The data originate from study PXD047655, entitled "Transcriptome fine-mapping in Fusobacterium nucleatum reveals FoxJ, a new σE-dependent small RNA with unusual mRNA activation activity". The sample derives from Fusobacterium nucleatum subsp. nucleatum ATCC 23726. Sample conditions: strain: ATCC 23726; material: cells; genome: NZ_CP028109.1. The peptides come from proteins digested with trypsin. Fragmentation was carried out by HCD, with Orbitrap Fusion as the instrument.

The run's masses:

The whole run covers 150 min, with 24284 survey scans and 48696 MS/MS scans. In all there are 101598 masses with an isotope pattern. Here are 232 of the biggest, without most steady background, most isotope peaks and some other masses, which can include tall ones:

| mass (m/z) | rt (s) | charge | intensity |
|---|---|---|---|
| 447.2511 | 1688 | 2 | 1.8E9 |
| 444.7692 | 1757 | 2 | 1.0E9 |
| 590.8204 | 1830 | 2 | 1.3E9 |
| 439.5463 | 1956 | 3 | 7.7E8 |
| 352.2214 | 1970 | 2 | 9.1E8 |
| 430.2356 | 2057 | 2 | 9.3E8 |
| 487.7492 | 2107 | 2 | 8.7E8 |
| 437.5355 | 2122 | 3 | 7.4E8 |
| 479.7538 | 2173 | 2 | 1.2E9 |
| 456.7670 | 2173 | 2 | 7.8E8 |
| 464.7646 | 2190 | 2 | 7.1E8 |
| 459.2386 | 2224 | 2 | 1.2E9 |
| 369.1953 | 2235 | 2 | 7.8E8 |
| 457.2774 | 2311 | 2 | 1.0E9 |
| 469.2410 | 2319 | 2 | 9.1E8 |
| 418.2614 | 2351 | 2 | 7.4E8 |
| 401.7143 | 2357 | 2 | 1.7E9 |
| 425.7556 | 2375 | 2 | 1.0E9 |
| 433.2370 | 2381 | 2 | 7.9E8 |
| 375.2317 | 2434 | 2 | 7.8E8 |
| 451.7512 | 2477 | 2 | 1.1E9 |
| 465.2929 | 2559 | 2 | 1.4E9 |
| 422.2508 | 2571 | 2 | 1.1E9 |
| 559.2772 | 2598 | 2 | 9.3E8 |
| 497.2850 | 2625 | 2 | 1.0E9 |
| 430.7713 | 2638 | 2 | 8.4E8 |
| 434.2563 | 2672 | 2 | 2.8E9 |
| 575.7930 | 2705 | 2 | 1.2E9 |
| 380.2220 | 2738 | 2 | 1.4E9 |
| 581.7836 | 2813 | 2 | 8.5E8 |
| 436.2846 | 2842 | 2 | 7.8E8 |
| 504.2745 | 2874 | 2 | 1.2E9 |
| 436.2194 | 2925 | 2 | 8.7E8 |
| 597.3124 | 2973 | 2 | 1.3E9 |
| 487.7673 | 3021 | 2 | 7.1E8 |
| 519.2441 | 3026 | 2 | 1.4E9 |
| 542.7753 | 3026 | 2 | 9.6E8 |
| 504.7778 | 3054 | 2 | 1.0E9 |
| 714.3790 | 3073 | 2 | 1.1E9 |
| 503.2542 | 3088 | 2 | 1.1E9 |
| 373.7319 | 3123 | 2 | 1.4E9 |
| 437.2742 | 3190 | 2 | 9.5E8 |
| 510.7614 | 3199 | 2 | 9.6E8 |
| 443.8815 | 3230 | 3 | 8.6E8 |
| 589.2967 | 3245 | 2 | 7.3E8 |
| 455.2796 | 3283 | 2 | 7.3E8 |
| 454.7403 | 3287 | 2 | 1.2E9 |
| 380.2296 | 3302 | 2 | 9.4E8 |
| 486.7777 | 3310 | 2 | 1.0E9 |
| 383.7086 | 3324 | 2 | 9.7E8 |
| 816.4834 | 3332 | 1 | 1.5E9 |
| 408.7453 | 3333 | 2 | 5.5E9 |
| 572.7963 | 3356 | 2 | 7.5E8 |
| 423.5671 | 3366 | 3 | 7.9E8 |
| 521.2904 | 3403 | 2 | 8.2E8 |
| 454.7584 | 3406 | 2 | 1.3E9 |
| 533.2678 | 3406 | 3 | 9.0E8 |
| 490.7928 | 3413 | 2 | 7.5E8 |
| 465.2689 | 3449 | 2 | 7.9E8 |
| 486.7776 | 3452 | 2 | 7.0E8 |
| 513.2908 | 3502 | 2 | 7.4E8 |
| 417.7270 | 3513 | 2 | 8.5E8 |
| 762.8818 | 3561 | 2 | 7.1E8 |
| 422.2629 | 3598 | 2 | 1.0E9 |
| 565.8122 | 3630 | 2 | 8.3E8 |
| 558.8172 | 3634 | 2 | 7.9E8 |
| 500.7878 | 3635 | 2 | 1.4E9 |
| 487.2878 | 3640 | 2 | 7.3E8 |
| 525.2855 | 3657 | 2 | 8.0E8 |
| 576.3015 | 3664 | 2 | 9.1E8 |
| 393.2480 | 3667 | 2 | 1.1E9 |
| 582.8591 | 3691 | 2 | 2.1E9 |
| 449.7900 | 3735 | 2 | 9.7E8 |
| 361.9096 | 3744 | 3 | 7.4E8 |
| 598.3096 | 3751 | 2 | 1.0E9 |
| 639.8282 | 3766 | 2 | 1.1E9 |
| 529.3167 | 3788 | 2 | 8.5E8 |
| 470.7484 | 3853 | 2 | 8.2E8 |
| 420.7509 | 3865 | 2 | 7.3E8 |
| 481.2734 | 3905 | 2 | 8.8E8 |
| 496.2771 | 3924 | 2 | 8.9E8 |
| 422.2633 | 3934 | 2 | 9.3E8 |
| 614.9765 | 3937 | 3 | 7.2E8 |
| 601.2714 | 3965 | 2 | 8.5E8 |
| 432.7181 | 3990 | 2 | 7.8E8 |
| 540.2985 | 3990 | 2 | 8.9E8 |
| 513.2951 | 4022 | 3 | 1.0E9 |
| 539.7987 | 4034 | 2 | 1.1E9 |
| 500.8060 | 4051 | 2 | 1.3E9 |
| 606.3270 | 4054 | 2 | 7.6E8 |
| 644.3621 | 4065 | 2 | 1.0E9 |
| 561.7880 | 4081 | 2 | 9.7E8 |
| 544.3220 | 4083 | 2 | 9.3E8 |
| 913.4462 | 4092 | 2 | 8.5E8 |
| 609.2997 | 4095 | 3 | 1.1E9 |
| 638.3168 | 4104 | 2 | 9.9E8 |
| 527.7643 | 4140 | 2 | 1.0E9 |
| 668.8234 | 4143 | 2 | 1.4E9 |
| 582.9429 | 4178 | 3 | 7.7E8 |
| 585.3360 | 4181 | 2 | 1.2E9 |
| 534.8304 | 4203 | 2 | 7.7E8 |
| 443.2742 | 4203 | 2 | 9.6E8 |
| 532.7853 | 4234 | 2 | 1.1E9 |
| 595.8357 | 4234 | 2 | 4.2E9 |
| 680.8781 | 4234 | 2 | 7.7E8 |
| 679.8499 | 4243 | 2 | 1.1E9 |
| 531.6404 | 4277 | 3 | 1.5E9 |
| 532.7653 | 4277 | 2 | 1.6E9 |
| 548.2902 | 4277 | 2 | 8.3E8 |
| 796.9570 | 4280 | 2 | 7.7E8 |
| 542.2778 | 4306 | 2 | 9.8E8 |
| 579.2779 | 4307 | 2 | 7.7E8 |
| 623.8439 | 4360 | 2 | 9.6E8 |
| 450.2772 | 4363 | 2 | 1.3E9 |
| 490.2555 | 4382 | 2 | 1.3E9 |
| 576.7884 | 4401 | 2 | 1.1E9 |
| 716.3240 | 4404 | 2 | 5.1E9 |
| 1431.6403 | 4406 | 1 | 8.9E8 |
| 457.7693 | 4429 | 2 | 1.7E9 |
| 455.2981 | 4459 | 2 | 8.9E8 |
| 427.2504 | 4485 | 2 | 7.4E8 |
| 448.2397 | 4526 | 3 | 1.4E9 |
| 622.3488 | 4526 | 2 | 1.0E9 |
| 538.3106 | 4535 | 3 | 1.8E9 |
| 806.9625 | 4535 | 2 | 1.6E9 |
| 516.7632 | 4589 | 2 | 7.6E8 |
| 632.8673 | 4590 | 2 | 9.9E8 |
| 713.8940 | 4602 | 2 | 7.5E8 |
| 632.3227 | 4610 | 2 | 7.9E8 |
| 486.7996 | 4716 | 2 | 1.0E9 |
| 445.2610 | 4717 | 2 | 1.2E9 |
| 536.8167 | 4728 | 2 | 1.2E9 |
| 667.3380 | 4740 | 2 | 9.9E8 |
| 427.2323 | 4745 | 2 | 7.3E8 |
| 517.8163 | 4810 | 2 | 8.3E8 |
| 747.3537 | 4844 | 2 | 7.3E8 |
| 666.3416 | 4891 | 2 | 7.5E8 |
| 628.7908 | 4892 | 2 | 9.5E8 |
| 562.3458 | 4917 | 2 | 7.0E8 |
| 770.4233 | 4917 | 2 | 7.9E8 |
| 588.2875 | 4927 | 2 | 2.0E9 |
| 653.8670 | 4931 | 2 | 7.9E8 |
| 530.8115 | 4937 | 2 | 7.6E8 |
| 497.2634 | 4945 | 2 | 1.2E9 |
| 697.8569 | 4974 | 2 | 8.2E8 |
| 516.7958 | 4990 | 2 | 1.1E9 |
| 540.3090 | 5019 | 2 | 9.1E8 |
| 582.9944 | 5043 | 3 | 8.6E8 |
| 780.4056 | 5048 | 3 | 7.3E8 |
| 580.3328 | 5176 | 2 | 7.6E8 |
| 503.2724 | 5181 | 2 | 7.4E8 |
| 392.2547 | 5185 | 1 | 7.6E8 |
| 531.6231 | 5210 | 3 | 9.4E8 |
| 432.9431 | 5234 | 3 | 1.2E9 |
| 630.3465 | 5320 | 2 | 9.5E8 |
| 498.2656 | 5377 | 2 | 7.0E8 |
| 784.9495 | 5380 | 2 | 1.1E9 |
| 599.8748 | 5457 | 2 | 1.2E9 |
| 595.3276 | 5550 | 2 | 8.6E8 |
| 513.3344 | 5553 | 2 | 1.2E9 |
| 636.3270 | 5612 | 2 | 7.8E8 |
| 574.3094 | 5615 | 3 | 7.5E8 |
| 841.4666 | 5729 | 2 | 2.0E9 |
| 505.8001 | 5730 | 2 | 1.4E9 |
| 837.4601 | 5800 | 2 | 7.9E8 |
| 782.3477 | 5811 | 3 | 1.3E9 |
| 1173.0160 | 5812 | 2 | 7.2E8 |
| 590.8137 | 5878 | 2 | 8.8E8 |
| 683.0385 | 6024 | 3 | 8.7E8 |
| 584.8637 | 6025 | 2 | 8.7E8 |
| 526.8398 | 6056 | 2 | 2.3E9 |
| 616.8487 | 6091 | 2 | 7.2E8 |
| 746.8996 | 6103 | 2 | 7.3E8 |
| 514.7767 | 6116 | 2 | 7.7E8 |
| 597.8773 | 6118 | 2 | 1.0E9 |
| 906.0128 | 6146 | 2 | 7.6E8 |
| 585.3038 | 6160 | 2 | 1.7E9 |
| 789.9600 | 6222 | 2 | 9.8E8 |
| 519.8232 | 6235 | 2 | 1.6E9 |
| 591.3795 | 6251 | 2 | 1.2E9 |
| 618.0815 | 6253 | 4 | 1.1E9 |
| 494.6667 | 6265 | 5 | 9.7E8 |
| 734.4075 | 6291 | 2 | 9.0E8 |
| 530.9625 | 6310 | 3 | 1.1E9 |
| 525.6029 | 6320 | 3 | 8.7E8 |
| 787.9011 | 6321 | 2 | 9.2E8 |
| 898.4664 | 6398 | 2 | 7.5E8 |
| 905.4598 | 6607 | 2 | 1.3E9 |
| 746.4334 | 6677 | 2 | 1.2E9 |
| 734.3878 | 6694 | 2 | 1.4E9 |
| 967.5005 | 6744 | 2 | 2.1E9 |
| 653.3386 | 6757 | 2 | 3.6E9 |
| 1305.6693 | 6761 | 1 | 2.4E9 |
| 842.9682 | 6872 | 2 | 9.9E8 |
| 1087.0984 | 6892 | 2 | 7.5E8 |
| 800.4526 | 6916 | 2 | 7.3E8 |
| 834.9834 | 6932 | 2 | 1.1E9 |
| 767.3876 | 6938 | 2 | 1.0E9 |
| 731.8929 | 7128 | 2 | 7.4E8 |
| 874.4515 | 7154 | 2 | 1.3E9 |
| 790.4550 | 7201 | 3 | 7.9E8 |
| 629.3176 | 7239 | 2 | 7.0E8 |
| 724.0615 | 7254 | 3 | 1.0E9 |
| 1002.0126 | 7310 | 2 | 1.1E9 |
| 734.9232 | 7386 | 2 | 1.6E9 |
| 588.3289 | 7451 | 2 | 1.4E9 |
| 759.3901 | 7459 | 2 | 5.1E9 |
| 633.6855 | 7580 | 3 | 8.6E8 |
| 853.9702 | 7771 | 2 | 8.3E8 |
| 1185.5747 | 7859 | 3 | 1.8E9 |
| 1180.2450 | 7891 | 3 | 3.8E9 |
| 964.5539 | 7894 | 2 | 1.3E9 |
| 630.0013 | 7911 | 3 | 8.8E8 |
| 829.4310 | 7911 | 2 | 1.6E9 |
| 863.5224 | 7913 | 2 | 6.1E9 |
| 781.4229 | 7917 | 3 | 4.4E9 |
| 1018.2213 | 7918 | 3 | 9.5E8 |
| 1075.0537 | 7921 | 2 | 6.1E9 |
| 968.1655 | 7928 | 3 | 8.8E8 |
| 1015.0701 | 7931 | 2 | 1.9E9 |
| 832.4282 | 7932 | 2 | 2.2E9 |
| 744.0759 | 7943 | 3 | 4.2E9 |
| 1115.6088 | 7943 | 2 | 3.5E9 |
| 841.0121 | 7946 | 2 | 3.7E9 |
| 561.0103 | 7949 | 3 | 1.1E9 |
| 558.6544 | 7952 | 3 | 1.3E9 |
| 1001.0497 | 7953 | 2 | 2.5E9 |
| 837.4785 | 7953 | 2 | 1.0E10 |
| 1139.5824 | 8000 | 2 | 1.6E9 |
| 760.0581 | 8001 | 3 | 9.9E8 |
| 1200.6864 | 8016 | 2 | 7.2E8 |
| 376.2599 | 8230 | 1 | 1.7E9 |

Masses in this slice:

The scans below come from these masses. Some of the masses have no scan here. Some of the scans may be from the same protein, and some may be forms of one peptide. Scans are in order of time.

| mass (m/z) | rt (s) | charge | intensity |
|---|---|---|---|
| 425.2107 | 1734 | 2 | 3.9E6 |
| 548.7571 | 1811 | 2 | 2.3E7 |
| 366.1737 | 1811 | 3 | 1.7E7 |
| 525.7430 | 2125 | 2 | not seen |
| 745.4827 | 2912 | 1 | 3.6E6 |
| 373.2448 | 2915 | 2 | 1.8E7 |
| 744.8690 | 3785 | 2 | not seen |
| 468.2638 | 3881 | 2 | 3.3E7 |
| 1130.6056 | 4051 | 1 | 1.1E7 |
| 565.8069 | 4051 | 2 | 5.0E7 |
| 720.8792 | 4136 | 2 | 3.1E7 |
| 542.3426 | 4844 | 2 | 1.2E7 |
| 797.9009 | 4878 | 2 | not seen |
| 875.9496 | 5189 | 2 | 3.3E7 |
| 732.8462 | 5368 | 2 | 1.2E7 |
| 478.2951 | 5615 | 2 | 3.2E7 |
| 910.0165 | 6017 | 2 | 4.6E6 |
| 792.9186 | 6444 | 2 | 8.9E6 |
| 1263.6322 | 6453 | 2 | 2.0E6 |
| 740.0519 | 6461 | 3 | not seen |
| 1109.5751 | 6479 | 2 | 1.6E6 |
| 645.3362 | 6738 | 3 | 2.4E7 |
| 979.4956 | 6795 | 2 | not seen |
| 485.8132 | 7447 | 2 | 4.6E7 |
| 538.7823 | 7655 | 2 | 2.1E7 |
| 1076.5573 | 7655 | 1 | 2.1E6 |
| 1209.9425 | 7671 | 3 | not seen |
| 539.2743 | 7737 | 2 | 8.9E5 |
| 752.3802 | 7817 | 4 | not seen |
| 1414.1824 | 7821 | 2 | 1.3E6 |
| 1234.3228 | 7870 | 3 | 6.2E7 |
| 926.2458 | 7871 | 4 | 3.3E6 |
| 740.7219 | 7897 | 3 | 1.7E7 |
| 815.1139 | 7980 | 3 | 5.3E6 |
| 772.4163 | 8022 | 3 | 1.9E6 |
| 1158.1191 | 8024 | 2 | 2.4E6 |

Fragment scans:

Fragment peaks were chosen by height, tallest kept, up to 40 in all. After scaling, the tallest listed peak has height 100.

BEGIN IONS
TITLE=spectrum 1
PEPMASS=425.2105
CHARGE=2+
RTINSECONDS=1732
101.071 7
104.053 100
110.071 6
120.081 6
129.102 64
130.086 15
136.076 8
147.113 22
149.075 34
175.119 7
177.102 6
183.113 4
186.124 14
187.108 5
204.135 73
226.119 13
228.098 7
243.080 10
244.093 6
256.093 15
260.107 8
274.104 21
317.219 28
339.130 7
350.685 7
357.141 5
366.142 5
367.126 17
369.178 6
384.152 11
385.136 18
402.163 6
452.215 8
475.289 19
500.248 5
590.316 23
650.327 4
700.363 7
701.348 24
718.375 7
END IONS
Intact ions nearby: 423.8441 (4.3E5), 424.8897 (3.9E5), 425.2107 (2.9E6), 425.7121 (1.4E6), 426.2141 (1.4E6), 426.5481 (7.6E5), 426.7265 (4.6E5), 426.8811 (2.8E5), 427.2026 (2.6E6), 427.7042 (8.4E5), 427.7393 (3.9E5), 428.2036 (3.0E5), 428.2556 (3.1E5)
Peak labels: 104.053 is imm. M; 204.135 is y2; 129.102 is y1-H2O; 317.219 is y3; 701.348 is y7-NH3; 590.316 is y6; 147.113 is y1; 274.104 is DGT internal; 475.289 is y5; 256.093 is DGT-H2O internal; 130.086 is y1-NH3; 186.124 is y2-H2O; 243.080 is b2-NH3; 260.107 is b2; 700.363 is y7-H2O; 718.375 is y7; 101.071 is imm. Q; 350.685 is y7-H2O^2+; 244.093 is QD internal; 402.163 is QDGT internal; 187.108 is y2-NH3
Possible sequences: {"MQDGTIGK": "very strong"}
From: Thymidylate synthase (thyA, Q8RGP6)

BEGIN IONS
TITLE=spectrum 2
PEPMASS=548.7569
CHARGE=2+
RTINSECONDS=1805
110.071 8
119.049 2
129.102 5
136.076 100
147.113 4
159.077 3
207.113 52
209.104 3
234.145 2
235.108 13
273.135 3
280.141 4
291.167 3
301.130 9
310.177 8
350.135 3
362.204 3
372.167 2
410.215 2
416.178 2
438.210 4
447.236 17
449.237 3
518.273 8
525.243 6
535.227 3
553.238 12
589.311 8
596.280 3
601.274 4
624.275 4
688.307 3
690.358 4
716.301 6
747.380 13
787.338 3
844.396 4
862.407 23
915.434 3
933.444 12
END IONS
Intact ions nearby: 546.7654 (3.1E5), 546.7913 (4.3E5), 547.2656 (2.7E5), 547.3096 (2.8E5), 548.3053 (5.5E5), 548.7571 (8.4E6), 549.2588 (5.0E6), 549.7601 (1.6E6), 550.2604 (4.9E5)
Peak labels: 136.076 is imm. Y; 207.113 is a2; 862.407 is y8; 447.236 is y3; 235.108 is b2; 747.380 is y7; 933.444 is y9; 301.130 is HY internal; 310.177 is y2; 110.071 is imm. H; 518.273 is y4; 589.311 is y5; 129.102 is y1-H2O; 147.113 is y1; 844.396 is y8-H2O; 280.141 is AAH internal; 690.358 is y6; 159.077 is GT internal; 787.338 is b8; 209.104 is AH internal; 273.135 is HY-CO internal; 915.434 is y9-H2O; 350.135 is b3; 372.167 is AHY internal
Possible sequences: {"YADGTAAHYK": "very strong"}
From: Thymidylate synthase (thyA, Q8RGP6)

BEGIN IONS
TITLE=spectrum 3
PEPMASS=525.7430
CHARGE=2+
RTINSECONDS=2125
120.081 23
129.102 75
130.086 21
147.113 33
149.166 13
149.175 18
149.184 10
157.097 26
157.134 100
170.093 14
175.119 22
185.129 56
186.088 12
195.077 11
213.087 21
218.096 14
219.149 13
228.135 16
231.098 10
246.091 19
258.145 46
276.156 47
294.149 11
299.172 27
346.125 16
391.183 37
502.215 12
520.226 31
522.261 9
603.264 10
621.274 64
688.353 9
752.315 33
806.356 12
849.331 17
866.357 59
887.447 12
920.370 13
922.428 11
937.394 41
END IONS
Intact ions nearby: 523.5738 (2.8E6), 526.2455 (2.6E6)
Peak labels: 157.134 is a2; 129.102 is y1-H2O; 621.274 is y5; 866.357 is y7; 185.129 is b2; 276.156 is y2; 258.145 is y2-H2O; 937.394 is y8; 391.183 is y3; 752.315 is y6; 147.113 is y1; 520.226 is y4; 299.172 is b3; 213.087 is TE-H2O internal; 130.086 is y1-NH3; 246.091 is NM internal; 849.331 is y7-NH3; 346.125 is TED internal; 218.096 is NM-CO internal; 920.370 is y8-NH3; 502.215 is y4-H2O; 186.088 is AN internal; 231.098 is TE internal; 603.264 is y5-H2O
Possible sequences: {"LANMTEDEK": "very strong"}
From: Lipoprotein (HMPREF0397_1641, D5REK6)

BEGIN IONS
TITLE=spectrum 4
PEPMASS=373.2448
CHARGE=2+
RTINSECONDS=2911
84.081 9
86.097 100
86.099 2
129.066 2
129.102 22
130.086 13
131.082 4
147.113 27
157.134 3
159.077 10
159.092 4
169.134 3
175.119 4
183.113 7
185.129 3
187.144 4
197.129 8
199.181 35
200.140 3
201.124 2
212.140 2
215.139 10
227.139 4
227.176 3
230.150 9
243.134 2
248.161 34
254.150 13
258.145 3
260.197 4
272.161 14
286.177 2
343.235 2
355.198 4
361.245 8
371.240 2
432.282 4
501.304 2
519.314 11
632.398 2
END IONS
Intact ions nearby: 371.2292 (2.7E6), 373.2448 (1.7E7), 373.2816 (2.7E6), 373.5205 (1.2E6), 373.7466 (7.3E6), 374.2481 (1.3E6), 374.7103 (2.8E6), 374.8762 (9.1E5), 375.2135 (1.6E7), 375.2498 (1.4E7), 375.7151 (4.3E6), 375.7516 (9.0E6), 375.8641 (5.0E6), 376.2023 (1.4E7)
Peak labels: 86.097 is imm. L/I; 199.181 is a2; 248.161 is y2; 147.113 is y1; 129.102 is y1-H2O; 272.161 is ISA internal; 130.086 is y1-NH3; 254.150 is ISA-H2O internal; 519.314 is y5; 159.077 is SA internal; 215.139 is LT internal; 230.150 is y2-H2O; 84.081 is imm. K-NH3; 197.129 is LT-H2O internal; 361.245 is y3; 183.113 is IS-H2O internal; 131.082 is SA-CO internal; 187.144 is LT-CO internal; 432.282 is y4; 185.129 is AL internal; 227.176 is b2; 157.134 is AL-CO internal; 201.124 is IS internal; 343.235 is y3-H2O; 632.398 is y6; 501.304 is y5-H2O; 286.177 is ALT internal
Possible sequences: {"IISALTK": "very strong"}
From: DUF4261 domain-containing protein (HMPREF0397_2040, D5RFQ5)

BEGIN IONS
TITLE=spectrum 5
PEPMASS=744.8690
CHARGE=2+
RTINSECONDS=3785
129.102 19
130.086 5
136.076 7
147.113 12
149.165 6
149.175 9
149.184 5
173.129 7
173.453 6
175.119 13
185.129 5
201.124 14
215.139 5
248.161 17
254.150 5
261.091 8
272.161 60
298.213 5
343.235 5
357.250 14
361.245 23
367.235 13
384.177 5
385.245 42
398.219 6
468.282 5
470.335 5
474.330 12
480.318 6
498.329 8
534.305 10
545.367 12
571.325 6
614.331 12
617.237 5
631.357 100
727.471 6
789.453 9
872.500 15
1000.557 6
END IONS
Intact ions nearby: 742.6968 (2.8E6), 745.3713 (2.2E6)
Peak labels: 631.357 is y5; 872.500 is y7; 175.119 is y1; 614.331 is y5-NH3; 534.305 is y4; 261.091 is b2; 136.076 is imm. Y; 1000.557 is y8; 617.237 is b5
Possible sequences: {"MENNQQIPPYVR": "very strong"}
From: Inner membrane protein CreD (HMPREF0397_1237, D5RDF2)

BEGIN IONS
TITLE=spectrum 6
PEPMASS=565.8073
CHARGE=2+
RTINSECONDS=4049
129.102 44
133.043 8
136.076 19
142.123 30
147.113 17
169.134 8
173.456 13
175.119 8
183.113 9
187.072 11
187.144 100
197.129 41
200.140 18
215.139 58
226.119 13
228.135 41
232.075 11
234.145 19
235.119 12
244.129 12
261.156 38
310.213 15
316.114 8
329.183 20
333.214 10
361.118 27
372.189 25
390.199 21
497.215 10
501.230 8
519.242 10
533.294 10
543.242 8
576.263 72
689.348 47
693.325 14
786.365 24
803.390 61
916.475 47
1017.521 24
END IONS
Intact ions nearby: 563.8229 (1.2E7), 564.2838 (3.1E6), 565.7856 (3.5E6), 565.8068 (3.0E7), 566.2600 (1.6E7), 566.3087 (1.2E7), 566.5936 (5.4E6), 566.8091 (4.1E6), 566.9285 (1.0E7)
Peak labels: 187.144 is a2; 576.263 is y5; 803.390 is y7; 215.139 is b2; 916.475 is y8; 689.348 is y6; 129.102 is y1-H2O; 228.135 is LN internal; 197.129 is b2-H2O; 261.156 is y2; 372.189 is y3-H2O; 1017.521 is y9; 786.365 is y7-NH3; 390.199 is y3; 329.183 is TLN internal; 200.140 is LN-CO internal; 147.113 is y1; 310.213 is b3-H2O; 244.129 is y2-NH3; 187.072 is GE internal; 519.242 is y4; 316.114 is GEE internal; 501.230 is y4-H2O
Possible sequences: {"ITLNLGEENK": "very strong"}
From: DUF4261 domain-containing protein (HMPREF0397_2040, D5RFQ5)

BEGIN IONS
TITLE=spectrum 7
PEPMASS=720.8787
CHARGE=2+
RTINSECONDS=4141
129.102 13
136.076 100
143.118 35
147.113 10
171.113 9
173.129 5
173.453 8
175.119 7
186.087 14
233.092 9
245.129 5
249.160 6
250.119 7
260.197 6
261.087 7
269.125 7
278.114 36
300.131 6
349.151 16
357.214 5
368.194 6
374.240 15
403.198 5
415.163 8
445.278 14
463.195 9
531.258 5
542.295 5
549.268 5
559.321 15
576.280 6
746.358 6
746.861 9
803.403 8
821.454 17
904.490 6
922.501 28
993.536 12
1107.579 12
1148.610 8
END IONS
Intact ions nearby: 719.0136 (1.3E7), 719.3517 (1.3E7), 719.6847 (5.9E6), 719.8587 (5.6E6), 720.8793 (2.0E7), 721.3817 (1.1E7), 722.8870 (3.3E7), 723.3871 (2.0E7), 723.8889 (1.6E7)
Peak labels: 136.076 is imm. Y; 278.114 is YN internal; 143.118 is a2; 922.501 is y8; 821.454 is y7; 349.151 is YNA internal; 559.321 is y5; 374.240 is y3; 186.087 is NA internal; 445.278 is y4; 129.102 is y1-H2O; 993.536 is y9; 1107.579 is y10; 147.113 is y1; 463.195 is YNAN internal; 171.113 is b2; 250.119 is YN-CO internal; 300.131 is NAN internal; 904.490 is y8-H2O; 260.197 is y2; 357.214 is y3-NH3; 542.295 is y5-NH3
Possible sequences: {"GIYNATVYNANIK": "very strong"}
From: Inner membrane protein CreD (HMPREF0397_1237, D5RDF2)

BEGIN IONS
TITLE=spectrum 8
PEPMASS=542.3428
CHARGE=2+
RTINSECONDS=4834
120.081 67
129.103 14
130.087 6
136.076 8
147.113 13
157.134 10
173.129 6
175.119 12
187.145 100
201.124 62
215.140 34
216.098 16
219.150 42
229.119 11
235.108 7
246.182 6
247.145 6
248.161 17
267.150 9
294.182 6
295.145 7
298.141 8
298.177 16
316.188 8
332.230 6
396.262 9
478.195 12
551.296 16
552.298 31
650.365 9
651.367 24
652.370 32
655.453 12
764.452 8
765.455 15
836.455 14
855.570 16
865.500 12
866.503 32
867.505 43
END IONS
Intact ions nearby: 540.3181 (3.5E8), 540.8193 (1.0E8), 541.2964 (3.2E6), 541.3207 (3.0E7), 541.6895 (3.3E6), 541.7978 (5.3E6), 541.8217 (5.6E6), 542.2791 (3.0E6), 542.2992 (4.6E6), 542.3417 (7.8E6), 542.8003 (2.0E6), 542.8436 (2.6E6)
Peak labels: 201.124 is a2; 855.570 is y8; 129.103 is y1-H2O; 147.113 is y1; 655.453 is y6; 229.119 is b2; 298.141 is b3-H2O; 332.230 is y3; 130.087 is y1-NH3
Possible sequences: {"DISILPLGKK": "strong"}
From: Inner membrane protein CreD (HMPREF0397_1237, D5RDF2)

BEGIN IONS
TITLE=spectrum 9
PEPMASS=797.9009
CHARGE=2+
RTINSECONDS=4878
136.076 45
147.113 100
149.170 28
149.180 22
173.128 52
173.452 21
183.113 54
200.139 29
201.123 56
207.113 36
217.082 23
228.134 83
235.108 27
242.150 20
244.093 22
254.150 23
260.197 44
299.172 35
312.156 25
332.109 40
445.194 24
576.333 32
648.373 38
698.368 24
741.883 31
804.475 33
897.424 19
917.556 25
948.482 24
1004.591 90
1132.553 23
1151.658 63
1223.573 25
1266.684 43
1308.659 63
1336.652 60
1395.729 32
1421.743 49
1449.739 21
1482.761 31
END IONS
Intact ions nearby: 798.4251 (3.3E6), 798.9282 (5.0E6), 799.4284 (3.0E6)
Peak labels: -
Possible sequences: no confident match

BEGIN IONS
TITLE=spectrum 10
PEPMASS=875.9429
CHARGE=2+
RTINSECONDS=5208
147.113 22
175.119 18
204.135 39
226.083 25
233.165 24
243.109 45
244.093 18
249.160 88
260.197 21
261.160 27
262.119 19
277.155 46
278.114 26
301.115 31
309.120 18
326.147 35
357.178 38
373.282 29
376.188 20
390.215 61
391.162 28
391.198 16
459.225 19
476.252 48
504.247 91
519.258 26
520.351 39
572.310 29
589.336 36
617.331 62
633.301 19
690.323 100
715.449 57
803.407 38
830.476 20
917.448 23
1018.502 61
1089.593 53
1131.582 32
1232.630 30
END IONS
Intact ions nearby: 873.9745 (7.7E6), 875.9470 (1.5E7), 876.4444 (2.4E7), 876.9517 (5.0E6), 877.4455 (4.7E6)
Peak labels: 690.323 is y6; 249.160 is a2; 390.215 is y3; 1018.502 is y9; 277.155 is b2; 243.109 is NQ internal; 204.135 is y2; 803.407 is y7; 1131.582 is y10; 301.115 is GNE internal; 1232.630 is b11; 519.258 is b4; 278.114 is YN internal; 226.083 is NE-H2O internal; 917.448 is y8; 147.113 is y1; 633.301 is y5; 459.225 is y8^2+; 244.093 is NE internal; 391.198 is b3
Possible sequences: {"LYNQTITNIGNEWGK": "very strong"}
From: Inner membrane protein CreD (HMPREF0397_1237, D5RDF2)

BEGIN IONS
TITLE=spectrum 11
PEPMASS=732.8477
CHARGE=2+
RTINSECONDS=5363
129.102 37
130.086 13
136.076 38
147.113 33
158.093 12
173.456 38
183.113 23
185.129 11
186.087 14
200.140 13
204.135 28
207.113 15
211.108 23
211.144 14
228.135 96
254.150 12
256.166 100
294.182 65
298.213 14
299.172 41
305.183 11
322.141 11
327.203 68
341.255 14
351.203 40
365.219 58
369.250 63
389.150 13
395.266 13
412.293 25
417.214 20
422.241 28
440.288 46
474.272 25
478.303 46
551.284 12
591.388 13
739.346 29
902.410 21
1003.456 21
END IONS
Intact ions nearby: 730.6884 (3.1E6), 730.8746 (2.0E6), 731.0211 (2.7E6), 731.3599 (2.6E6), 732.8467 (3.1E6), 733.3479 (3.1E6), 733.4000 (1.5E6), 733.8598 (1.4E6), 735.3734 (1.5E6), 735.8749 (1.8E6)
Peak labels: 228.135 is b2; 299.172 is b3; 351.203 is y3; 136.076 is imm. Y; 129.102 is y1-H2O; 147.113 is y1; 739.346 is y7; 422.241 is y4; 204.135 is y2; 211.108 is b2-NH3; 1003.456 is y9; 902.410 is y8; 130.086 is y1-NH3; 389.150 is GMEA internal; 200.140 is a2; 551.284 is y5; 322.141 is TYG internal
Possible sequences: {"INAYTYGMEAFGK": "very strong"}
From: DUF4261 domain-containing protein (HMPREF0397_2040, D5RFQ5)

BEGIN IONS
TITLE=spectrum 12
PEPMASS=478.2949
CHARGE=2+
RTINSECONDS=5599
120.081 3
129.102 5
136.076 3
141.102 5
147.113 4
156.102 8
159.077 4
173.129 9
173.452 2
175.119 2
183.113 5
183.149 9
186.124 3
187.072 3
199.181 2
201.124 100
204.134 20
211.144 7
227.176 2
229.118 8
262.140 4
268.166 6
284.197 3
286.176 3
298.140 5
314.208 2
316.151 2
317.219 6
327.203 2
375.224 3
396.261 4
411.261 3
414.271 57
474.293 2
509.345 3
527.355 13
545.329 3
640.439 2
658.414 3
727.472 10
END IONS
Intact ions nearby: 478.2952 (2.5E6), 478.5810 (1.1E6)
Against scan 8, the neutral mass is about 128.10 Da lighter. Recurring here: that scan's b2 and y1. Shifted by that mass: scan 8's y3 to 204.134 (y2 here), y6 to 527.355 (y5 here), y8 to 727.472 (y7 here).
Peak labels: 201.124 is a2; 414.271 is y4; 204.134 is y2; 527.355 is y5; 727.472 is y7; 183.149 is LP-CO internal; 229.118 is b2; 211.144 is LP internal; 317.219 is y3; 268.166 is PLG internal; 129.102 is y1-H2O; 298.140 is b3-H2O; 396.261 is y4-H2O; 147.113 is y1; 186.124 is y2-H2O; 411.261 is SILP internal; 314.208 is ISI internal; 316.151 is b3; 640.439 is y6; 199.181 is IL-CO internal; 227.176 is IL internal
Possible sequences: {"DISILPLGK": "very strong"}
From: Inner membrane protein CreD (HMPREF0397_1237, D5RDF2)
Probably co-isolated: DAILAVLDK [z=2] - 187.072 is b2; 262.140 is y2; 375.224 is y3; 474.293 is y4; 545.329 is y5; 658.414 is y6

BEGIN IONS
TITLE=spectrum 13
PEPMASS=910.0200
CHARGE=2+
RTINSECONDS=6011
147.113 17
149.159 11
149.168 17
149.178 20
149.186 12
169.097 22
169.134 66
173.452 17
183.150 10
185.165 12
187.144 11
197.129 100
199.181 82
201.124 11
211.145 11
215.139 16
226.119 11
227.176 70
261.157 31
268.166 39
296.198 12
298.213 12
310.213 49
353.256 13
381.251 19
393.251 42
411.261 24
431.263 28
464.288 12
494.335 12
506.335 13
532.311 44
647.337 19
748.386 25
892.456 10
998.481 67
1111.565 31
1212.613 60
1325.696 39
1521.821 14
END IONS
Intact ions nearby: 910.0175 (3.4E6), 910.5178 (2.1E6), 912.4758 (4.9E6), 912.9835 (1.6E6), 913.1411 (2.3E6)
Peak labels: 197.129 is PV internal; 199.181 is a2; 227.176 is b2; 998.481 is y9; 169.134 is PV-CO internal; 1212.613 is y11; 310.213 is PVI internal; 532.311 is y5; 1325.696 is y12; 268.166 is APV internal; 261.157 is y2; 1111.565 is y10; 431.263 is y4; 748.386 is y7; 411.261 is PVIT internal; 169.097 is AP internal; 647.337 is y6; 381.251 is IAPV internal; 147.113 is y1; 215.139 is IT internal; 1521.821 is y14; 298.213 is b3; 494.335 is b5; 201.124 is IS internal; 187.144 is IT-CO internal
Possible sequences: {"IIAPVITISYTDTGINK": "strong"}
From: Inner membrane protein CreD (HMPREF0397_1237, D5RDF2)

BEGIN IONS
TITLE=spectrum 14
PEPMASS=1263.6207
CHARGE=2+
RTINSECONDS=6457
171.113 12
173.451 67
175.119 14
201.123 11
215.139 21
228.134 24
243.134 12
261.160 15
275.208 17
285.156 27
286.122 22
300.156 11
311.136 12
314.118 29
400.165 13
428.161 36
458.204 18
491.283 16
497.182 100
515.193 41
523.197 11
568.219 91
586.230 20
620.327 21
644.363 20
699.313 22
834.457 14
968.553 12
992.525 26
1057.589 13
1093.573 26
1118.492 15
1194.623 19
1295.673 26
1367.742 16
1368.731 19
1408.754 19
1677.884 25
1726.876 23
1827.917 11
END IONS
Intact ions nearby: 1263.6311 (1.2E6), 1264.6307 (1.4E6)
Peak labels: 497.182 is b5-H2O; 568.219 is b6-H2O; 515.193 is b5; 428.161 is b4; 314.118 is b3; 285.156 is GIN internal; 1093.573 is y10; 992.525 is y9; 1295.673 is y12; 228.134 is IN internal; 1726.876 is y16; 699.313 is b7; 286.122 is a3; 620.327 is y5; 215.139 is LT internal; 586.230 is b6; 1194.623 is y11; 1408.754 is y13; 275.208 is y2; 491.283 is y4; 1118.492 is b11; 261.160 is FL internal; 834.457 is y7; 400.165 is a4; 243.134 is IE internal; 171.113 is GI internal
Possible sequences: {"C(pyrocam)GINSALTGNFLTTTGTTIETDKK": "moderate"}
From: Biotin synthase (bioB, Q8REU0), if the peptide is right

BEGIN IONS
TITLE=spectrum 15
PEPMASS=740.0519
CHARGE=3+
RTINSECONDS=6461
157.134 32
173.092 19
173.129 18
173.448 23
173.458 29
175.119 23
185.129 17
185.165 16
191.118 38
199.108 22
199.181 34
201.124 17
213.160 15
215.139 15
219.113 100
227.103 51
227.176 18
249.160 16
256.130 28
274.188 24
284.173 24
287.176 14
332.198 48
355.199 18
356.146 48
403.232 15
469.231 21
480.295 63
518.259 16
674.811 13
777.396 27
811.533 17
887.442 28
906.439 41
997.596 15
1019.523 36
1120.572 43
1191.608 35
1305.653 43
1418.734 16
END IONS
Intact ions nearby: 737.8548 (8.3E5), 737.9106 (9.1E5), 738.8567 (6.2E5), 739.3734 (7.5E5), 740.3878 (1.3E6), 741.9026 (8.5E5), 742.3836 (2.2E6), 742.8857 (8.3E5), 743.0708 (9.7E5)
Peak labels: 219.113 is b2; 227.103 is PE internal; 356.146 is PEE internal; 332.198 is b3; 1305.653 is y11; 1120.572 is y9; 906.439 is y7; 191.118 is a2; 1019.523 is y8; 1191.608 is y10; 199.181 is IL-CO internal; 157.134 is AI-CO internal; 887.442 is y15^2+; 777.396 is y6; 274.188 is y2; 175.119 is y1; 199.108 is PE-CO internal; 469.231 is LPEE internal; 173.092 is AT internal; 227.176 is IL internal; 185.129 is AI internal; 1418.734 is y12; 518.259 is y4; 403.232 is y3; 215.139 is TI internal
Possible sequences: {"FAILPEELNATIEMKDEVR": "very strong"}
From: Inner membrane protein CreD (HMPREF0397_1237, D5RDF2)

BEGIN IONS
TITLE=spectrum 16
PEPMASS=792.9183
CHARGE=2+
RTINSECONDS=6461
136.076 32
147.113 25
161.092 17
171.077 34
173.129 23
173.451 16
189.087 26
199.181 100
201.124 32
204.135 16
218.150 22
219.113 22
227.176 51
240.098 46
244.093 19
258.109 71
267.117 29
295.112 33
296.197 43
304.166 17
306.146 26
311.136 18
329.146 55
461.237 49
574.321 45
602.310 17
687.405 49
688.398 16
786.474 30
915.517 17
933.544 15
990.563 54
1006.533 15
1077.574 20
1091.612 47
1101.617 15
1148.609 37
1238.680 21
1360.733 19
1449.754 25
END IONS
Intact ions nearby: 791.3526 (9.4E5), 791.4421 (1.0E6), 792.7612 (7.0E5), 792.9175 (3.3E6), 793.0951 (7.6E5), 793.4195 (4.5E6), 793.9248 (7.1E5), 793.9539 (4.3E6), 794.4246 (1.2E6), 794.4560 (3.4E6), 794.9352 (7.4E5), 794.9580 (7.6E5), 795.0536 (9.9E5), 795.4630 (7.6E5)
Peak labels: 199.181 is LL-CO internal; 258.109 is b3-H2O; 329.146 is b4-H2O; 990.563 is y9; 227.176 is LL internal; 461.237 is y4; 687.405 is y6; 1091.612 is y10; 574.321 is y5; 171.077 is b2-H2O; 201.124 is y2-NH3; 786.474 is y7; 306.146 is SAF internal; 189.087 is b2; 147.113 is y1; 219.113 is AF internal; 218.150 is y2; 1238.680 is y11; 244.093 is NE internal; 304.166 is GFV internal; 161.092 is a2; 933.544 is y8
Possible sequences: {"STSAFTGFVLLNEAK": "very strong"}
From: DUF4261 domain-containing protein (HMPREF0397_2040, D5RFQ5)

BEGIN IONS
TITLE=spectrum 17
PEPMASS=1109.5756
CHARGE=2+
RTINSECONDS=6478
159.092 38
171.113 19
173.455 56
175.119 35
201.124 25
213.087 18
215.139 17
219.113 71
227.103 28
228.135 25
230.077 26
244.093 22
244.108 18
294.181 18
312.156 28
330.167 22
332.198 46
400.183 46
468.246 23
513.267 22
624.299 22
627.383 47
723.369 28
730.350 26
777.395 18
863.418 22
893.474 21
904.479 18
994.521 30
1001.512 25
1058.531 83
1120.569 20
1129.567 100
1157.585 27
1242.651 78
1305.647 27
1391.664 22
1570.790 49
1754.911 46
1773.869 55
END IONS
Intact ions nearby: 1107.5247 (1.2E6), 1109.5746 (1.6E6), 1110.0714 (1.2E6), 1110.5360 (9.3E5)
The same neutral mass as scan 15, in a different charge state and at about the same time. Recurring here: scan 15's b2, b3, y1, y6, y9 and y11.
Peak labels: 219.113 is b2; 1773.869 is y15; 332.198 is b3; 175.119 is y1; 1305.647 is y11; 1001.512 is y8-H2O; 1120.569 is y9; 777.395 is y6
Possible sequences: {"FAILPEELNATIEMKDEVR": "strong"}
From: Inner membrane protein CreD (HMPREF0397_1237, D5RDF2)

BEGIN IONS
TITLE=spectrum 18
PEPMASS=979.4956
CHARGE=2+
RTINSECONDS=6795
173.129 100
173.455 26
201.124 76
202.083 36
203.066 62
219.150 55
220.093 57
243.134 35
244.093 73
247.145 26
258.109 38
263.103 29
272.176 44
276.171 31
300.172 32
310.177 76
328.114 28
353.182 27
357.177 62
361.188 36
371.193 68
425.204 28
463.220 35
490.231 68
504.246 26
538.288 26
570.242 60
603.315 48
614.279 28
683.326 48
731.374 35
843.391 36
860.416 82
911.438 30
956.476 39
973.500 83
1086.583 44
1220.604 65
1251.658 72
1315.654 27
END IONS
Peak labels: 173.129 is a2; 310.177 is y2; 201.124 is b2; 1220.604 is y10; 570.242 is PDDIE internal; 683.326 is PDDIEI internal; 463.220 is b4; 328.114 is PDD internal; 425.204 is y3; 538.288 is y4
Possible sequences: {"SIFDFKPDDIEIIDYK": "weak", "SIFDFKPDDIEILDYK": "weak"}
Mass alone cannot separate the I and L versions.
From: Thymidylate synthase (thyA, Q8RGP6)

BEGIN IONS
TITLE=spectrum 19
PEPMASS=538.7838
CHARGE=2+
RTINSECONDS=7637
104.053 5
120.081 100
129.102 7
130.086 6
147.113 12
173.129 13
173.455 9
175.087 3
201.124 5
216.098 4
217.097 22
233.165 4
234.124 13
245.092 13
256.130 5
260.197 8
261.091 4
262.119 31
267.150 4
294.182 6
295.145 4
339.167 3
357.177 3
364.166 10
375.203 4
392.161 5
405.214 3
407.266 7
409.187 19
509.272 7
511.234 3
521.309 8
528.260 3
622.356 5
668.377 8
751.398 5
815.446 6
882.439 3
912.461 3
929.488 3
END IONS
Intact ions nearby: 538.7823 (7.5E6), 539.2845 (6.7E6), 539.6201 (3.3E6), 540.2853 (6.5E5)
Peak labels: 120.081 is imm. F; 262.119 is b2; 409.187 is b3; 234.124 is a2; 245.092 is b2-NH3; 147.113 is y1; 260.197 is y2; 668.377 is y5; 521.309 is y4; 407.266 is y3; 129.102 is y1-H2O; 130.086 is y1-NH3; 815.446 is y6; 392.161 is b3-NH3; 375.203 is NFL internal; 295.145 is FF internal; 267.150 is FF-CO internal; 929.488 is y7; 912.461 is y7-NH3
Possible sequences: {"FNFFNFLK": "very strong"}
From: Biotin synthase (bioB, Q8REU0)

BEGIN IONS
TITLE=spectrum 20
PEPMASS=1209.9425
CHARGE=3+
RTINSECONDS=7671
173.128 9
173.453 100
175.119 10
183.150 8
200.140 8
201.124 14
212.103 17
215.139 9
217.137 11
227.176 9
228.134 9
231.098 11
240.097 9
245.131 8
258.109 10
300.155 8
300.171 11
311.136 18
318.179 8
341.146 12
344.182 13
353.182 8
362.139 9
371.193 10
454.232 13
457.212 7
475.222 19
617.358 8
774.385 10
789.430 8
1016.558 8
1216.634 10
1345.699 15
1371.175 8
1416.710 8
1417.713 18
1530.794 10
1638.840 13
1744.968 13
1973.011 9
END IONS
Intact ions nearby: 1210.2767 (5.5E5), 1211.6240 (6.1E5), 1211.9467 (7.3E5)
Peak labels: 475.222 is b4; 1638.840 is y14; 217.137 is a2; 774.385 is b6; 245.131 is b2; 617.358 is y6; 318.179 is y3; 457.212 is b4-H2O
Possible sequences: {"IMTEIWIPNELSEM(ox)ALTPC(cam)VHLTQWSVIGNK picked at isotope +1": "weak", "IMTEIWIPN(deam)ELSEM(ox)ALTPC(cam)VHLTQWSVIGNK": "very weak"}
A deamidated peptide is hard to tell from a heavier isotope of the unmodified one.
From: Thymidylate synthase (thyA, Q8RGP6), if the peptide is right

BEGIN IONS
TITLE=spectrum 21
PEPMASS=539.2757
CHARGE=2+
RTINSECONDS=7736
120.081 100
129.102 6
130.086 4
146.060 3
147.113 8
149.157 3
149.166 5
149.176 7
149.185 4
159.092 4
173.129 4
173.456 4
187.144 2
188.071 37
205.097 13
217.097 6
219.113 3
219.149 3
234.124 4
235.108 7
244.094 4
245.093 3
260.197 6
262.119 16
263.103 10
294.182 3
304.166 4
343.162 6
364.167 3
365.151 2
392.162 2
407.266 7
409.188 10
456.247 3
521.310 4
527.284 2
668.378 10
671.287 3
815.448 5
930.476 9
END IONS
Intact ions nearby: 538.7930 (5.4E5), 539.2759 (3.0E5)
Compared with scan 19, the neutral mass is about 0.98 Da heavier. Recurring here: that scan's y1, y2, y3, y4, y5 and y6. Shifted by that mass: that scan's b2 to 263.103, y7 to 930.476.
Peak labels: 120.081 is imm. F; 262.119 is FN internal; 409.188 is FFN internal; 668.378 is y5; 263.103 is b2; 930.476 is y7; 147.113 is y1; 407.266 is y3; 235.108 is a2; 129.102 is y1-H2O; 260.197 is y2; 815.448 is y6; 130.086 is y1-NH3; 234.124 is FN-CO internal; 521.310 is y4; 671.287 is b5; 245.093 is b2-H2O; 392.162 is b3-H2O
Possible sequences: {"FN(deam)FFNFLK": "strong"}
From: Biotin synthase (bioB, Q8REU0)

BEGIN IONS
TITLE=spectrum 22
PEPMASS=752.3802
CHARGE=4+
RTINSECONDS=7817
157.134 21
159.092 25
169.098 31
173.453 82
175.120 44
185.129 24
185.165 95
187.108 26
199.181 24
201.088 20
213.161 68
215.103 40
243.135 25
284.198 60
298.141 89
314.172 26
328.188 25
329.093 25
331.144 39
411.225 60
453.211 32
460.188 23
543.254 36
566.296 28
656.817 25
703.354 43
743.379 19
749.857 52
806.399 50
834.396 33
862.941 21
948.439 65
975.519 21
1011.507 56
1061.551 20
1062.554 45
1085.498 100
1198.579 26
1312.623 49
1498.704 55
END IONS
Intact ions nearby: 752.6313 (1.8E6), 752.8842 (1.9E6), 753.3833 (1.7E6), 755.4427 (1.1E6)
Peak labels: 1085.498 is y8; 185.165 is a2; 298.141 is EPA internal; 213.161 is b2; 948.439 is y7; 411.225 is LEPA internal; 284.198 is b3; 1011.507 is y16^2+; 1498.704 is y11; 749.857 is y11^2+; 806.399 is y12^2+; 1312.623 is y10; 175.120 is y1; 703.354 is y5; 331.144 is C(cam)GL internal; 543.254 is y8^2+; 834.396 is y6; 453.211 is y3; 169.098 is PA internal; 566.296 is y4; 1198.579 is y9; 314.172 is ALE internal; 243.135 is LE internal; 656.817 is y10^2+; 159.092 is imm. W; 185.129 is AL internal; 460.188 is LEC(cam)G internal; 157.134 is AL-CO internal; 862.941 is y13^2+; 201.088 is AE internal; 743.379 is b7
Possible sequences: {"LVALEC(cam)GLEPAEIIWNIHNMHIYDR": "very strong"}
From: Thymidylate synthase (thyA, Q8RGP6)

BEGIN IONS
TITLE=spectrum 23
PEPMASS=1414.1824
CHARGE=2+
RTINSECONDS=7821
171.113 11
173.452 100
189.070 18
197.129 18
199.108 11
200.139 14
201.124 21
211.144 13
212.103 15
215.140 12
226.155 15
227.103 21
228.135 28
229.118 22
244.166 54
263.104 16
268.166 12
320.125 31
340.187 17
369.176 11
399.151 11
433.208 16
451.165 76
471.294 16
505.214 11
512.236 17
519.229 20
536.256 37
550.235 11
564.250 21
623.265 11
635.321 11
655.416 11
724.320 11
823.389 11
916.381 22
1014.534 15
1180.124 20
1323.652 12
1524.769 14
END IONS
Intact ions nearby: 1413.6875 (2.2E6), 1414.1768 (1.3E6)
Peak labels: -
Possible sequences: no reliable match

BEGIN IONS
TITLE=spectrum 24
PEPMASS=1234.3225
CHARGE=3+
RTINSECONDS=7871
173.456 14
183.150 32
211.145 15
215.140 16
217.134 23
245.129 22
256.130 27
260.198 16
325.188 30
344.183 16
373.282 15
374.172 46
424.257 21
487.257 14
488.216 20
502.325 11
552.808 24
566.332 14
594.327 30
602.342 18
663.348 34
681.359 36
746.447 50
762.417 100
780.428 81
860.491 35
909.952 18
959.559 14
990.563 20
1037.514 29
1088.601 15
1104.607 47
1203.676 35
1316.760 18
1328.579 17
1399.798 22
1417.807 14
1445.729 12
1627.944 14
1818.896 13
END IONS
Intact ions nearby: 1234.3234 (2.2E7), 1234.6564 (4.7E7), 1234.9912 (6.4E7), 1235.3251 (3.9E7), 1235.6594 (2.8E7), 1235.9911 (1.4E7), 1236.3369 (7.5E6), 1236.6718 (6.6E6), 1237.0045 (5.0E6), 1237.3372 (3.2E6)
Peak labels: 762.417 is b7-H2O; 780.428 is b7; 746.447 is y6; 1104.607 is b10; 374.172 is PFE internal; 681.359 is b6; 1203.676 is b11; 860.491 is y7; 663.348 is b6-H2O; 183.150 is PI-CO internal; 325.188 is PIN internal; 594.327 is b5; 1037.514 is y18^2+; 256.130 is PGT internal; 552.808 is b10^2+; 217.134 is PF-CO internal; 245.129 is PF internal; 1399.798 is b13-H2O; 424.257 is VPIN internal; 990.563 is b9; 488.216 is PFEN internal; 1316.760 is b12; 909.952 is y15^2+; 602.342 is b11^2+; 260.198 is y2; 344.183 is b3; 215.140 is b2; 373.282 is y3; 1088.601 is y9; 211.145 is PI internal; 959.559 is y8; 487.257 is PFEI internal; 1627.944 is b15; 566.332 is a5; 1417.807 is b13; 1818.896 is y15; 1445.729 is y12; 502.325 is y4
Possible sequences: {"TLEIHSVPINVLTPIPGTPFENNEEVNPFEILK": "very strong"}
From: a variant or close relative of Biotin synthase (bioB, Q8REU0)

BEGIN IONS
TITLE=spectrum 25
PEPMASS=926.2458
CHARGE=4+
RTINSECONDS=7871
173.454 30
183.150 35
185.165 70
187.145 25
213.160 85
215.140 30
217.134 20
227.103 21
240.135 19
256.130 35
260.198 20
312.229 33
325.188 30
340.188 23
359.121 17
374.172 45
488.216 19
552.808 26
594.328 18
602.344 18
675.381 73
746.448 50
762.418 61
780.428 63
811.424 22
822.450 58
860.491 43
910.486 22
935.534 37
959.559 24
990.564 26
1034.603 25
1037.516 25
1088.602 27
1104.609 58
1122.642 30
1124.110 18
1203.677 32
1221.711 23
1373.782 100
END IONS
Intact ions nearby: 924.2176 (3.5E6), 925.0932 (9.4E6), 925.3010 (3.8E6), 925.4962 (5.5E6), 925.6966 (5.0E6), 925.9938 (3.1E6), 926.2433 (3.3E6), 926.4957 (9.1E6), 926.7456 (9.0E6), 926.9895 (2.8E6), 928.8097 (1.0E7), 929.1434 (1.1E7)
Peak labels: 780.428 is b7; 762.418 is b7-H2O; 1104.609 is b10; 746.448 is y6; 374.172 is PFE internal; 860.491 is y7; 256.130 is PGT internal; 1203.677 is b11; 325.188 is PIN internal; 215.140 is b2; 1088.602 is y9; 552.808 is b10^2+; 990.564 is b9; 187.145 is y3^2+; 1037.516 is y18^2+; 959.559 is y8; 260.198 is y2; 488.216 is PFEN internal; 594.328 is b5; 602.344 is b11^2+
Possible sequences: {"TLEIHSVPINVLTPIPGTPFENNEEVNPFEILK picked at isotope +1": "strong"}
From: a variant or close relative of Biotin synthase (bioB, Q8REU0)

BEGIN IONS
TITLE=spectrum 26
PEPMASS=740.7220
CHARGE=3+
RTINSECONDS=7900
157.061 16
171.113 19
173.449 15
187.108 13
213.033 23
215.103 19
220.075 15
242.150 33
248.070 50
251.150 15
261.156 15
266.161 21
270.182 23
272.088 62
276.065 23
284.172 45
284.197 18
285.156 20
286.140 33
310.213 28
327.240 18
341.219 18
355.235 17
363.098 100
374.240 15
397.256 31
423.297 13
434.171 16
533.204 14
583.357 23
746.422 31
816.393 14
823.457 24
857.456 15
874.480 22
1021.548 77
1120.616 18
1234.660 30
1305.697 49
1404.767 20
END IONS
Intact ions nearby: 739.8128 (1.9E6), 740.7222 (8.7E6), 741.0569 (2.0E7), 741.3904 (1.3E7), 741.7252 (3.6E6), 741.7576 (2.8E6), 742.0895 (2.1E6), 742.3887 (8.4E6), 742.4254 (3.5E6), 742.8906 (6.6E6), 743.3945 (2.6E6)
Peak labels: 363.098 is b3; 1021.548 is y8; 248.070 is b2; 1305.697 is y11; 284.172 is y2; 242.150 is ALG internal; 286.140 is DVA internal; 397.256 is y3; 746.422 is y6; 1234.660 is y10; 276.065 is C(cam)D internal; 583.357 is y5; 270.182 is GLV internal; 874.480 is y7; 266.161 is y2-H2O; 285.156 is VAN internal; 1404.767 is y12; 171.113 is VA internal; 215.103 is DV internal; 284.197 is VAL internal; 1120.616 is y9; 341.219 is VALG internal; 355.235 is ALGL internal; 857.456 is y7-NH3; 220.075 is a2; 251.150 is LH internal; 533.204 is b5; 816.393 is b8; 187.108 is SV internal
Possible sequences: {"SC(cam)DVALGLVANVFQYSVLHK": "very strong"}
From: Thymidylate synthase (thyA, Q8RGP6)

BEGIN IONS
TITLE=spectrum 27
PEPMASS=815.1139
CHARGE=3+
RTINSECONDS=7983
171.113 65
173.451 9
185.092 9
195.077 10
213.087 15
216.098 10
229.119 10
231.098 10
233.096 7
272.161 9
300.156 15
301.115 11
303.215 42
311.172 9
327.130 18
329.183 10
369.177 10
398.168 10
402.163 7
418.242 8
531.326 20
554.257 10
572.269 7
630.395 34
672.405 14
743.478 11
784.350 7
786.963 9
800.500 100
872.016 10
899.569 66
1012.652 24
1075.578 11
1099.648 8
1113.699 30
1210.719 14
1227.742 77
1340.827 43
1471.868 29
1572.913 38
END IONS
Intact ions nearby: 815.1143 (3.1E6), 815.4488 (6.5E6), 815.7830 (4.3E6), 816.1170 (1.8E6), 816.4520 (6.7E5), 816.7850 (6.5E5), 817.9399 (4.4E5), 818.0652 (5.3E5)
Peak labels: 800.500 is y7; 1227.742 is y11; 899.569 is y8; 171.113 is b2; 1340.827 is y12; 303.215 is y2; 1572.913 is y14; 630.395 is y5; 1113.699 is y10; 1471.868 is y13; 1012.652 is y9; 531.326 is y4; 300.156 is b3; 213.087 is ET-H2O internal; 1210.719 is y11-NH3; 301.115 is GGAD internal; 743.478 is y6; 216.098 is NT internal; 872.016 is y16^2+; 329.183 is INT internal; 229.119 is VE internal; 231.098 is ET internal; 786.963 is y14^2+; 272.161 is a3; 311.172 is INT-H2O internal; 418.242 is y3; 233.096 is TM internal
Possible sequences: {"AVETGGADGLTMINTLVGIVLDRK": "very strong"}
From: Dihydroorotate dehydrogenase B (NAD(+)), catalytic subunit (pyrD, Q8RG85)

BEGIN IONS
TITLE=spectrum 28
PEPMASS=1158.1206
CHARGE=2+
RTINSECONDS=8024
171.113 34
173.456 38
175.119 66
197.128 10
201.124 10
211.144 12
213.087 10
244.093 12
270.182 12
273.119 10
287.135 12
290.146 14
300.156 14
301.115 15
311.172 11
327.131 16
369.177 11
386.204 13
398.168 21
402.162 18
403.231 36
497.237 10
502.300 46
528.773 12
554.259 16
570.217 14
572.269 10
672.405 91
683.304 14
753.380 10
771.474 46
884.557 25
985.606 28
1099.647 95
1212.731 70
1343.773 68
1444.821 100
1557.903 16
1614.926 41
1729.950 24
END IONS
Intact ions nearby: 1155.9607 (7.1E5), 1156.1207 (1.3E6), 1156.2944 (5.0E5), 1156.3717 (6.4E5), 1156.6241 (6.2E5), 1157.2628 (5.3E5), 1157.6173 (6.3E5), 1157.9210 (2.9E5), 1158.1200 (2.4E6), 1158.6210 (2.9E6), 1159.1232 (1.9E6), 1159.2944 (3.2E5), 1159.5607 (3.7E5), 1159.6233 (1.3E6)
Against scan 27, this peptide measures about 128.09 Da lighter. The peaks in common include that scan's b2 and b3. Moved by the same mass: scan 27's y2 to 175.119 (y1 here), y3 to 290.146 (y2 here), y4 to 403.231 (y3 here), y5 to 502.300 (y4 here), y7 to 672.405 (y6 here).
Peak labels: 1444.821 is y13; 1099.647 is y10; 672.405 is y6; 1212.731 is y11; 1343.773 is y12; 175.119 is y1; 502.300 is y4; 771.474 is y7; 1614.926 is y15; 403.231 is y3; 171.113 is b2; 985.606 is y9; 884.557 is y8; 1729.950 is y16; 1557.903 is y14; 301.115 is GGAD internal; 300.156 is b3; 683.304 is b8-H2O; 290.146 is y2; 386.204 is y3-NH3; 244.093 is GAD internal; 287.135 is TGGA internal; 270.182 is LVG internal; 497.237 is b6-H2O; 273.119 is y2-NH3
Possible sequences: {"AVETGGADGLTMINTLVGIVLDR": "very strong"}
From: Dihydroorotate dehydrogenase B (NAD(+)), catalytic subunit (pyrD, Q8RG85)

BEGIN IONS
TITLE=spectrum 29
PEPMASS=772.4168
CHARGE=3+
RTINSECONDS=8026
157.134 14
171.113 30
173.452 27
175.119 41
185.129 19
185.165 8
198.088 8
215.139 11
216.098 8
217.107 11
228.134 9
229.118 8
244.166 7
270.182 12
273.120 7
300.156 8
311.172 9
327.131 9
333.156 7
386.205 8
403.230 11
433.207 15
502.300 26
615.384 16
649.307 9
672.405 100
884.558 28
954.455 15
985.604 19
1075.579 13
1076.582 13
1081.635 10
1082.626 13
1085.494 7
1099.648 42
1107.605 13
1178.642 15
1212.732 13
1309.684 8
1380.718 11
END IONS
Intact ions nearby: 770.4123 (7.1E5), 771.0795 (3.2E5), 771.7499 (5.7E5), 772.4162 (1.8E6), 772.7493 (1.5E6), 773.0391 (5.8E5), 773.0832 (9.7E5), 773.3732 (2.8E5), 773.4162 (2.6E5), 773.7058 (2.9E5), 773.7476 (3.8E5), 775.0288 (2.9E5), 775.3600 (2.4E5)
Same neutral mass as scan 28, in a different charge state and at about the same time. Shared peaks include scan 28's y1, y3, y4, y6, y8, y9, y10 and y11.
Peak labels: 672.405 is y6; 1099.648 is y10; 175.119 is y1; 171.113 is b2; 884.558 is y8; 502.300 is y4; 985.604 is y9; 615.384 is y5; 954.455 is b11-H2O; 1212.732 is y11; 1082.626 is y10-NH3; 270.182 is LVG internal; 403.230 is y3; 215.139 is LT internal; 1081.635 is y10-H2O; 228.134 is IN internal; 216.098 is NT internal; 386.205 is y3-NH3; 229.118 is VE internal; 300.156 is b3; 198.088 is NT-H2O internal; 1085.494 is b12-H2O; 273.120 is y2-NH3
Possible sequences: {"AVETGGADGLTMINTLVGIVLDR": "very strong"}
From: Dihydroorotate dehydrogenase B (NAD(+)), catalytic subunit (pyrD, Q8RG85)

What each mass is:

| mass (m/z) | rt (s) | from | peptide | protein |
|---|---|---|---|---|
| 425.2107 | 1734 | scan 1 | MQDGTIGK | thyA |
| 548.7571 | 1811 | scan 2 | YADGTAAHYK | thyA |
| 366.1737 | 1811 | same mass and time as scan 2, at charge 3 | YADGTAAHYK | thyA |
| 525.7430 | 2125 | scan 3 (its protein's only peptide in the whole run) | LANMTEDEK | Lipoprotein (D5REK6) (rests on one peptide) |
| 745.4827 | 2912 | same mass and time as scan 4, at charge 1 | IISALTK | DUF4261 domain-containing protein (D5RFQ5) |
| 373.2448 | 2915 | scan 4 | IISALTK | DUF4261 domain-containing protein (D5RFQ5) |
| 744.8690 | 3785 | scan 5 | MENNQQIPPYVR | Inner membrane protein CreD (D5RDF2) |
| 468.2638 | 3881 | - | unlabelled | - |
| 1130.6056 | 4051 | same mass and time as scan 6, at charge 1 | ITLNLGEENK | DUF4261 domain-containing protein (D5RFQ5) |
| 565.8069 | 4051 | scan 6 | ITLNLGEENK | DUF4261 domain-containing protein (D5RFQ5) |
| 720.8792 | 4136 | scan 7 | GIYNATVYNANIK | Inner membrane protein CreD (D5RDF2) |
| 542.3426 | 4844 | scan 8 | DISILPLGKK | Inner membrane protein CreD (D5RDF2) |
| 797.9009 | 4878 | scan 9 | unlabelled | - |
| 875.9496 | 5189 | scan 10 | LYNQTITNIGNEWGK | Inner membrane protein CreD (D5RDF2) |
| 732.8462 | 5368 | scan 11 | INAYTYGMEAFGK | DUF4261 domain-containing protein (D5RFQ5) |
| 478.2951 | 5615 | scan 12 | DISILPLGK | Inner membrane protein CreD (D5RDF2) |
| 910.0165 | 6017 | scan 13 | IIAPVITISYTDTGINK | Inner membrane protein CreD (D5RDF2) |
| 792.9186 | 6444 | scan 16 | STSAFTGFVLLNEAK | DUF4261 domain-containing protein (D5RFQ5) |
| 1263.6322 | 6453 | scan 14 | C(pyrocam)GINSALTGNFLTTTGTTIETDKK (uncertain) | bioB, if the peptide is right |
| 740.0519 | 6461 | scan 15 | FAILPEELNATIEMKDEVR | Inner membrane protein CreD (D5RDF2) |
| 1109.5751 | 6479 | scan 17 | FAILPEELNATIEMKDEVR | Inner membrane protein CreD (D5RDF2) |
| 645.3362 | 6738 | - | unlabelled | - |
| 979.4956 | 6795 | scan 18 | SIFDFKPDDIEIIDYK (I or L uncertain) | thyA |
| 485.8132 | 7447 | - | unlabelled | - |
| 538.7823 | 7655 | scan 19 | FNFFNFLK | bioB |
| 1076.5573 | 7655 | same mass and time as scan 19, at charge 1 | FNFFNFLK | bioB |
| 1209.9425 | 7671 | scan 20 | IMTEIWIPNELSEM(ox)ALTPC(cam)VHLTQWSVIGNK picked at isotope +1 (only a guess) | thyA, if the peptide is right |
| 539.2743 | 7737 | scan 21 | FN(deam)FFNFLK | bioB |
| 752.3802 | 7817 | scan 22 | LVALEC(cam)GLEPAEIIWNIHNMHIYDR | thyA |
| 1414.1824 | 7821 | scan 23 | unlabelled | - |
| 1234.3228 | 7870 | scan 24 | TLEIHSVPINVLTPIPGTPFENNEEVNPFEILK | a variant or close relative of bioB |
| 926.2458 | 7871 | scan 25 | TLEIHSVPINVLTPIPGTPFENNEEVNPFEILK picked at isotope +1 | a variant or close relative of bioB |
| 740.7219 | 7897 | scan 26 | SC(cam)DVALGLVANVFQYSVLHK | thyA |
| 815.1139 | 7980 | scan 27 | AVETGGADGLTMINTLVGIVLDRK | pyrD |
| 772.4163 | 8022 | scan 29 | AVETGGADGLTMINTLVGIVLDR | pyrD |
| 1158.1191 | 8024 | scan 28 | AVETGGADGLTMINTLVGIVLDR | pyrD |

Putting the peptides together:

- Scans 1, 2, 18, 22 and 26: 5 peptides of Thymidylate synthase (thyA, Q8RGP6). These scans cover residues 31-40, 100-107, 179-223 and 249-264 of its 275 residues. Scan 20 may belong here too.
- Scans 4, 6, 11 and 16: 4 peptides of DUF4261 domain-containing protein (HMPREF0397_2040, D5RFQ5). These scans cover residues 2-16, 32-41, 113-119 and 169-181 of its 247 residues.
- Scans 5, 7, 8, 10, 12, 13, 15 and 17: 7 peptides of Inner membrane protein CreD (HMPREF0397_1237, D5RDF2). These scans cover residues 1-12, 49-63, 67-83, 102-120, 123-135 and 226-235 of its 472 residues.
- Scans 19, 21, 24 and 25: 2 peptides of Biotin synthase (bioB, Q8REU0) or of its close relatives. Scan 14 may belong here too.
- Scans 27, 28 and 29: 2 peptides of Dihydroorotate dehydrogenase B (NAD(+)), catalytic subunit (pyrD, Q8RG85). These scans cover residues 180-203 of its 304 residues.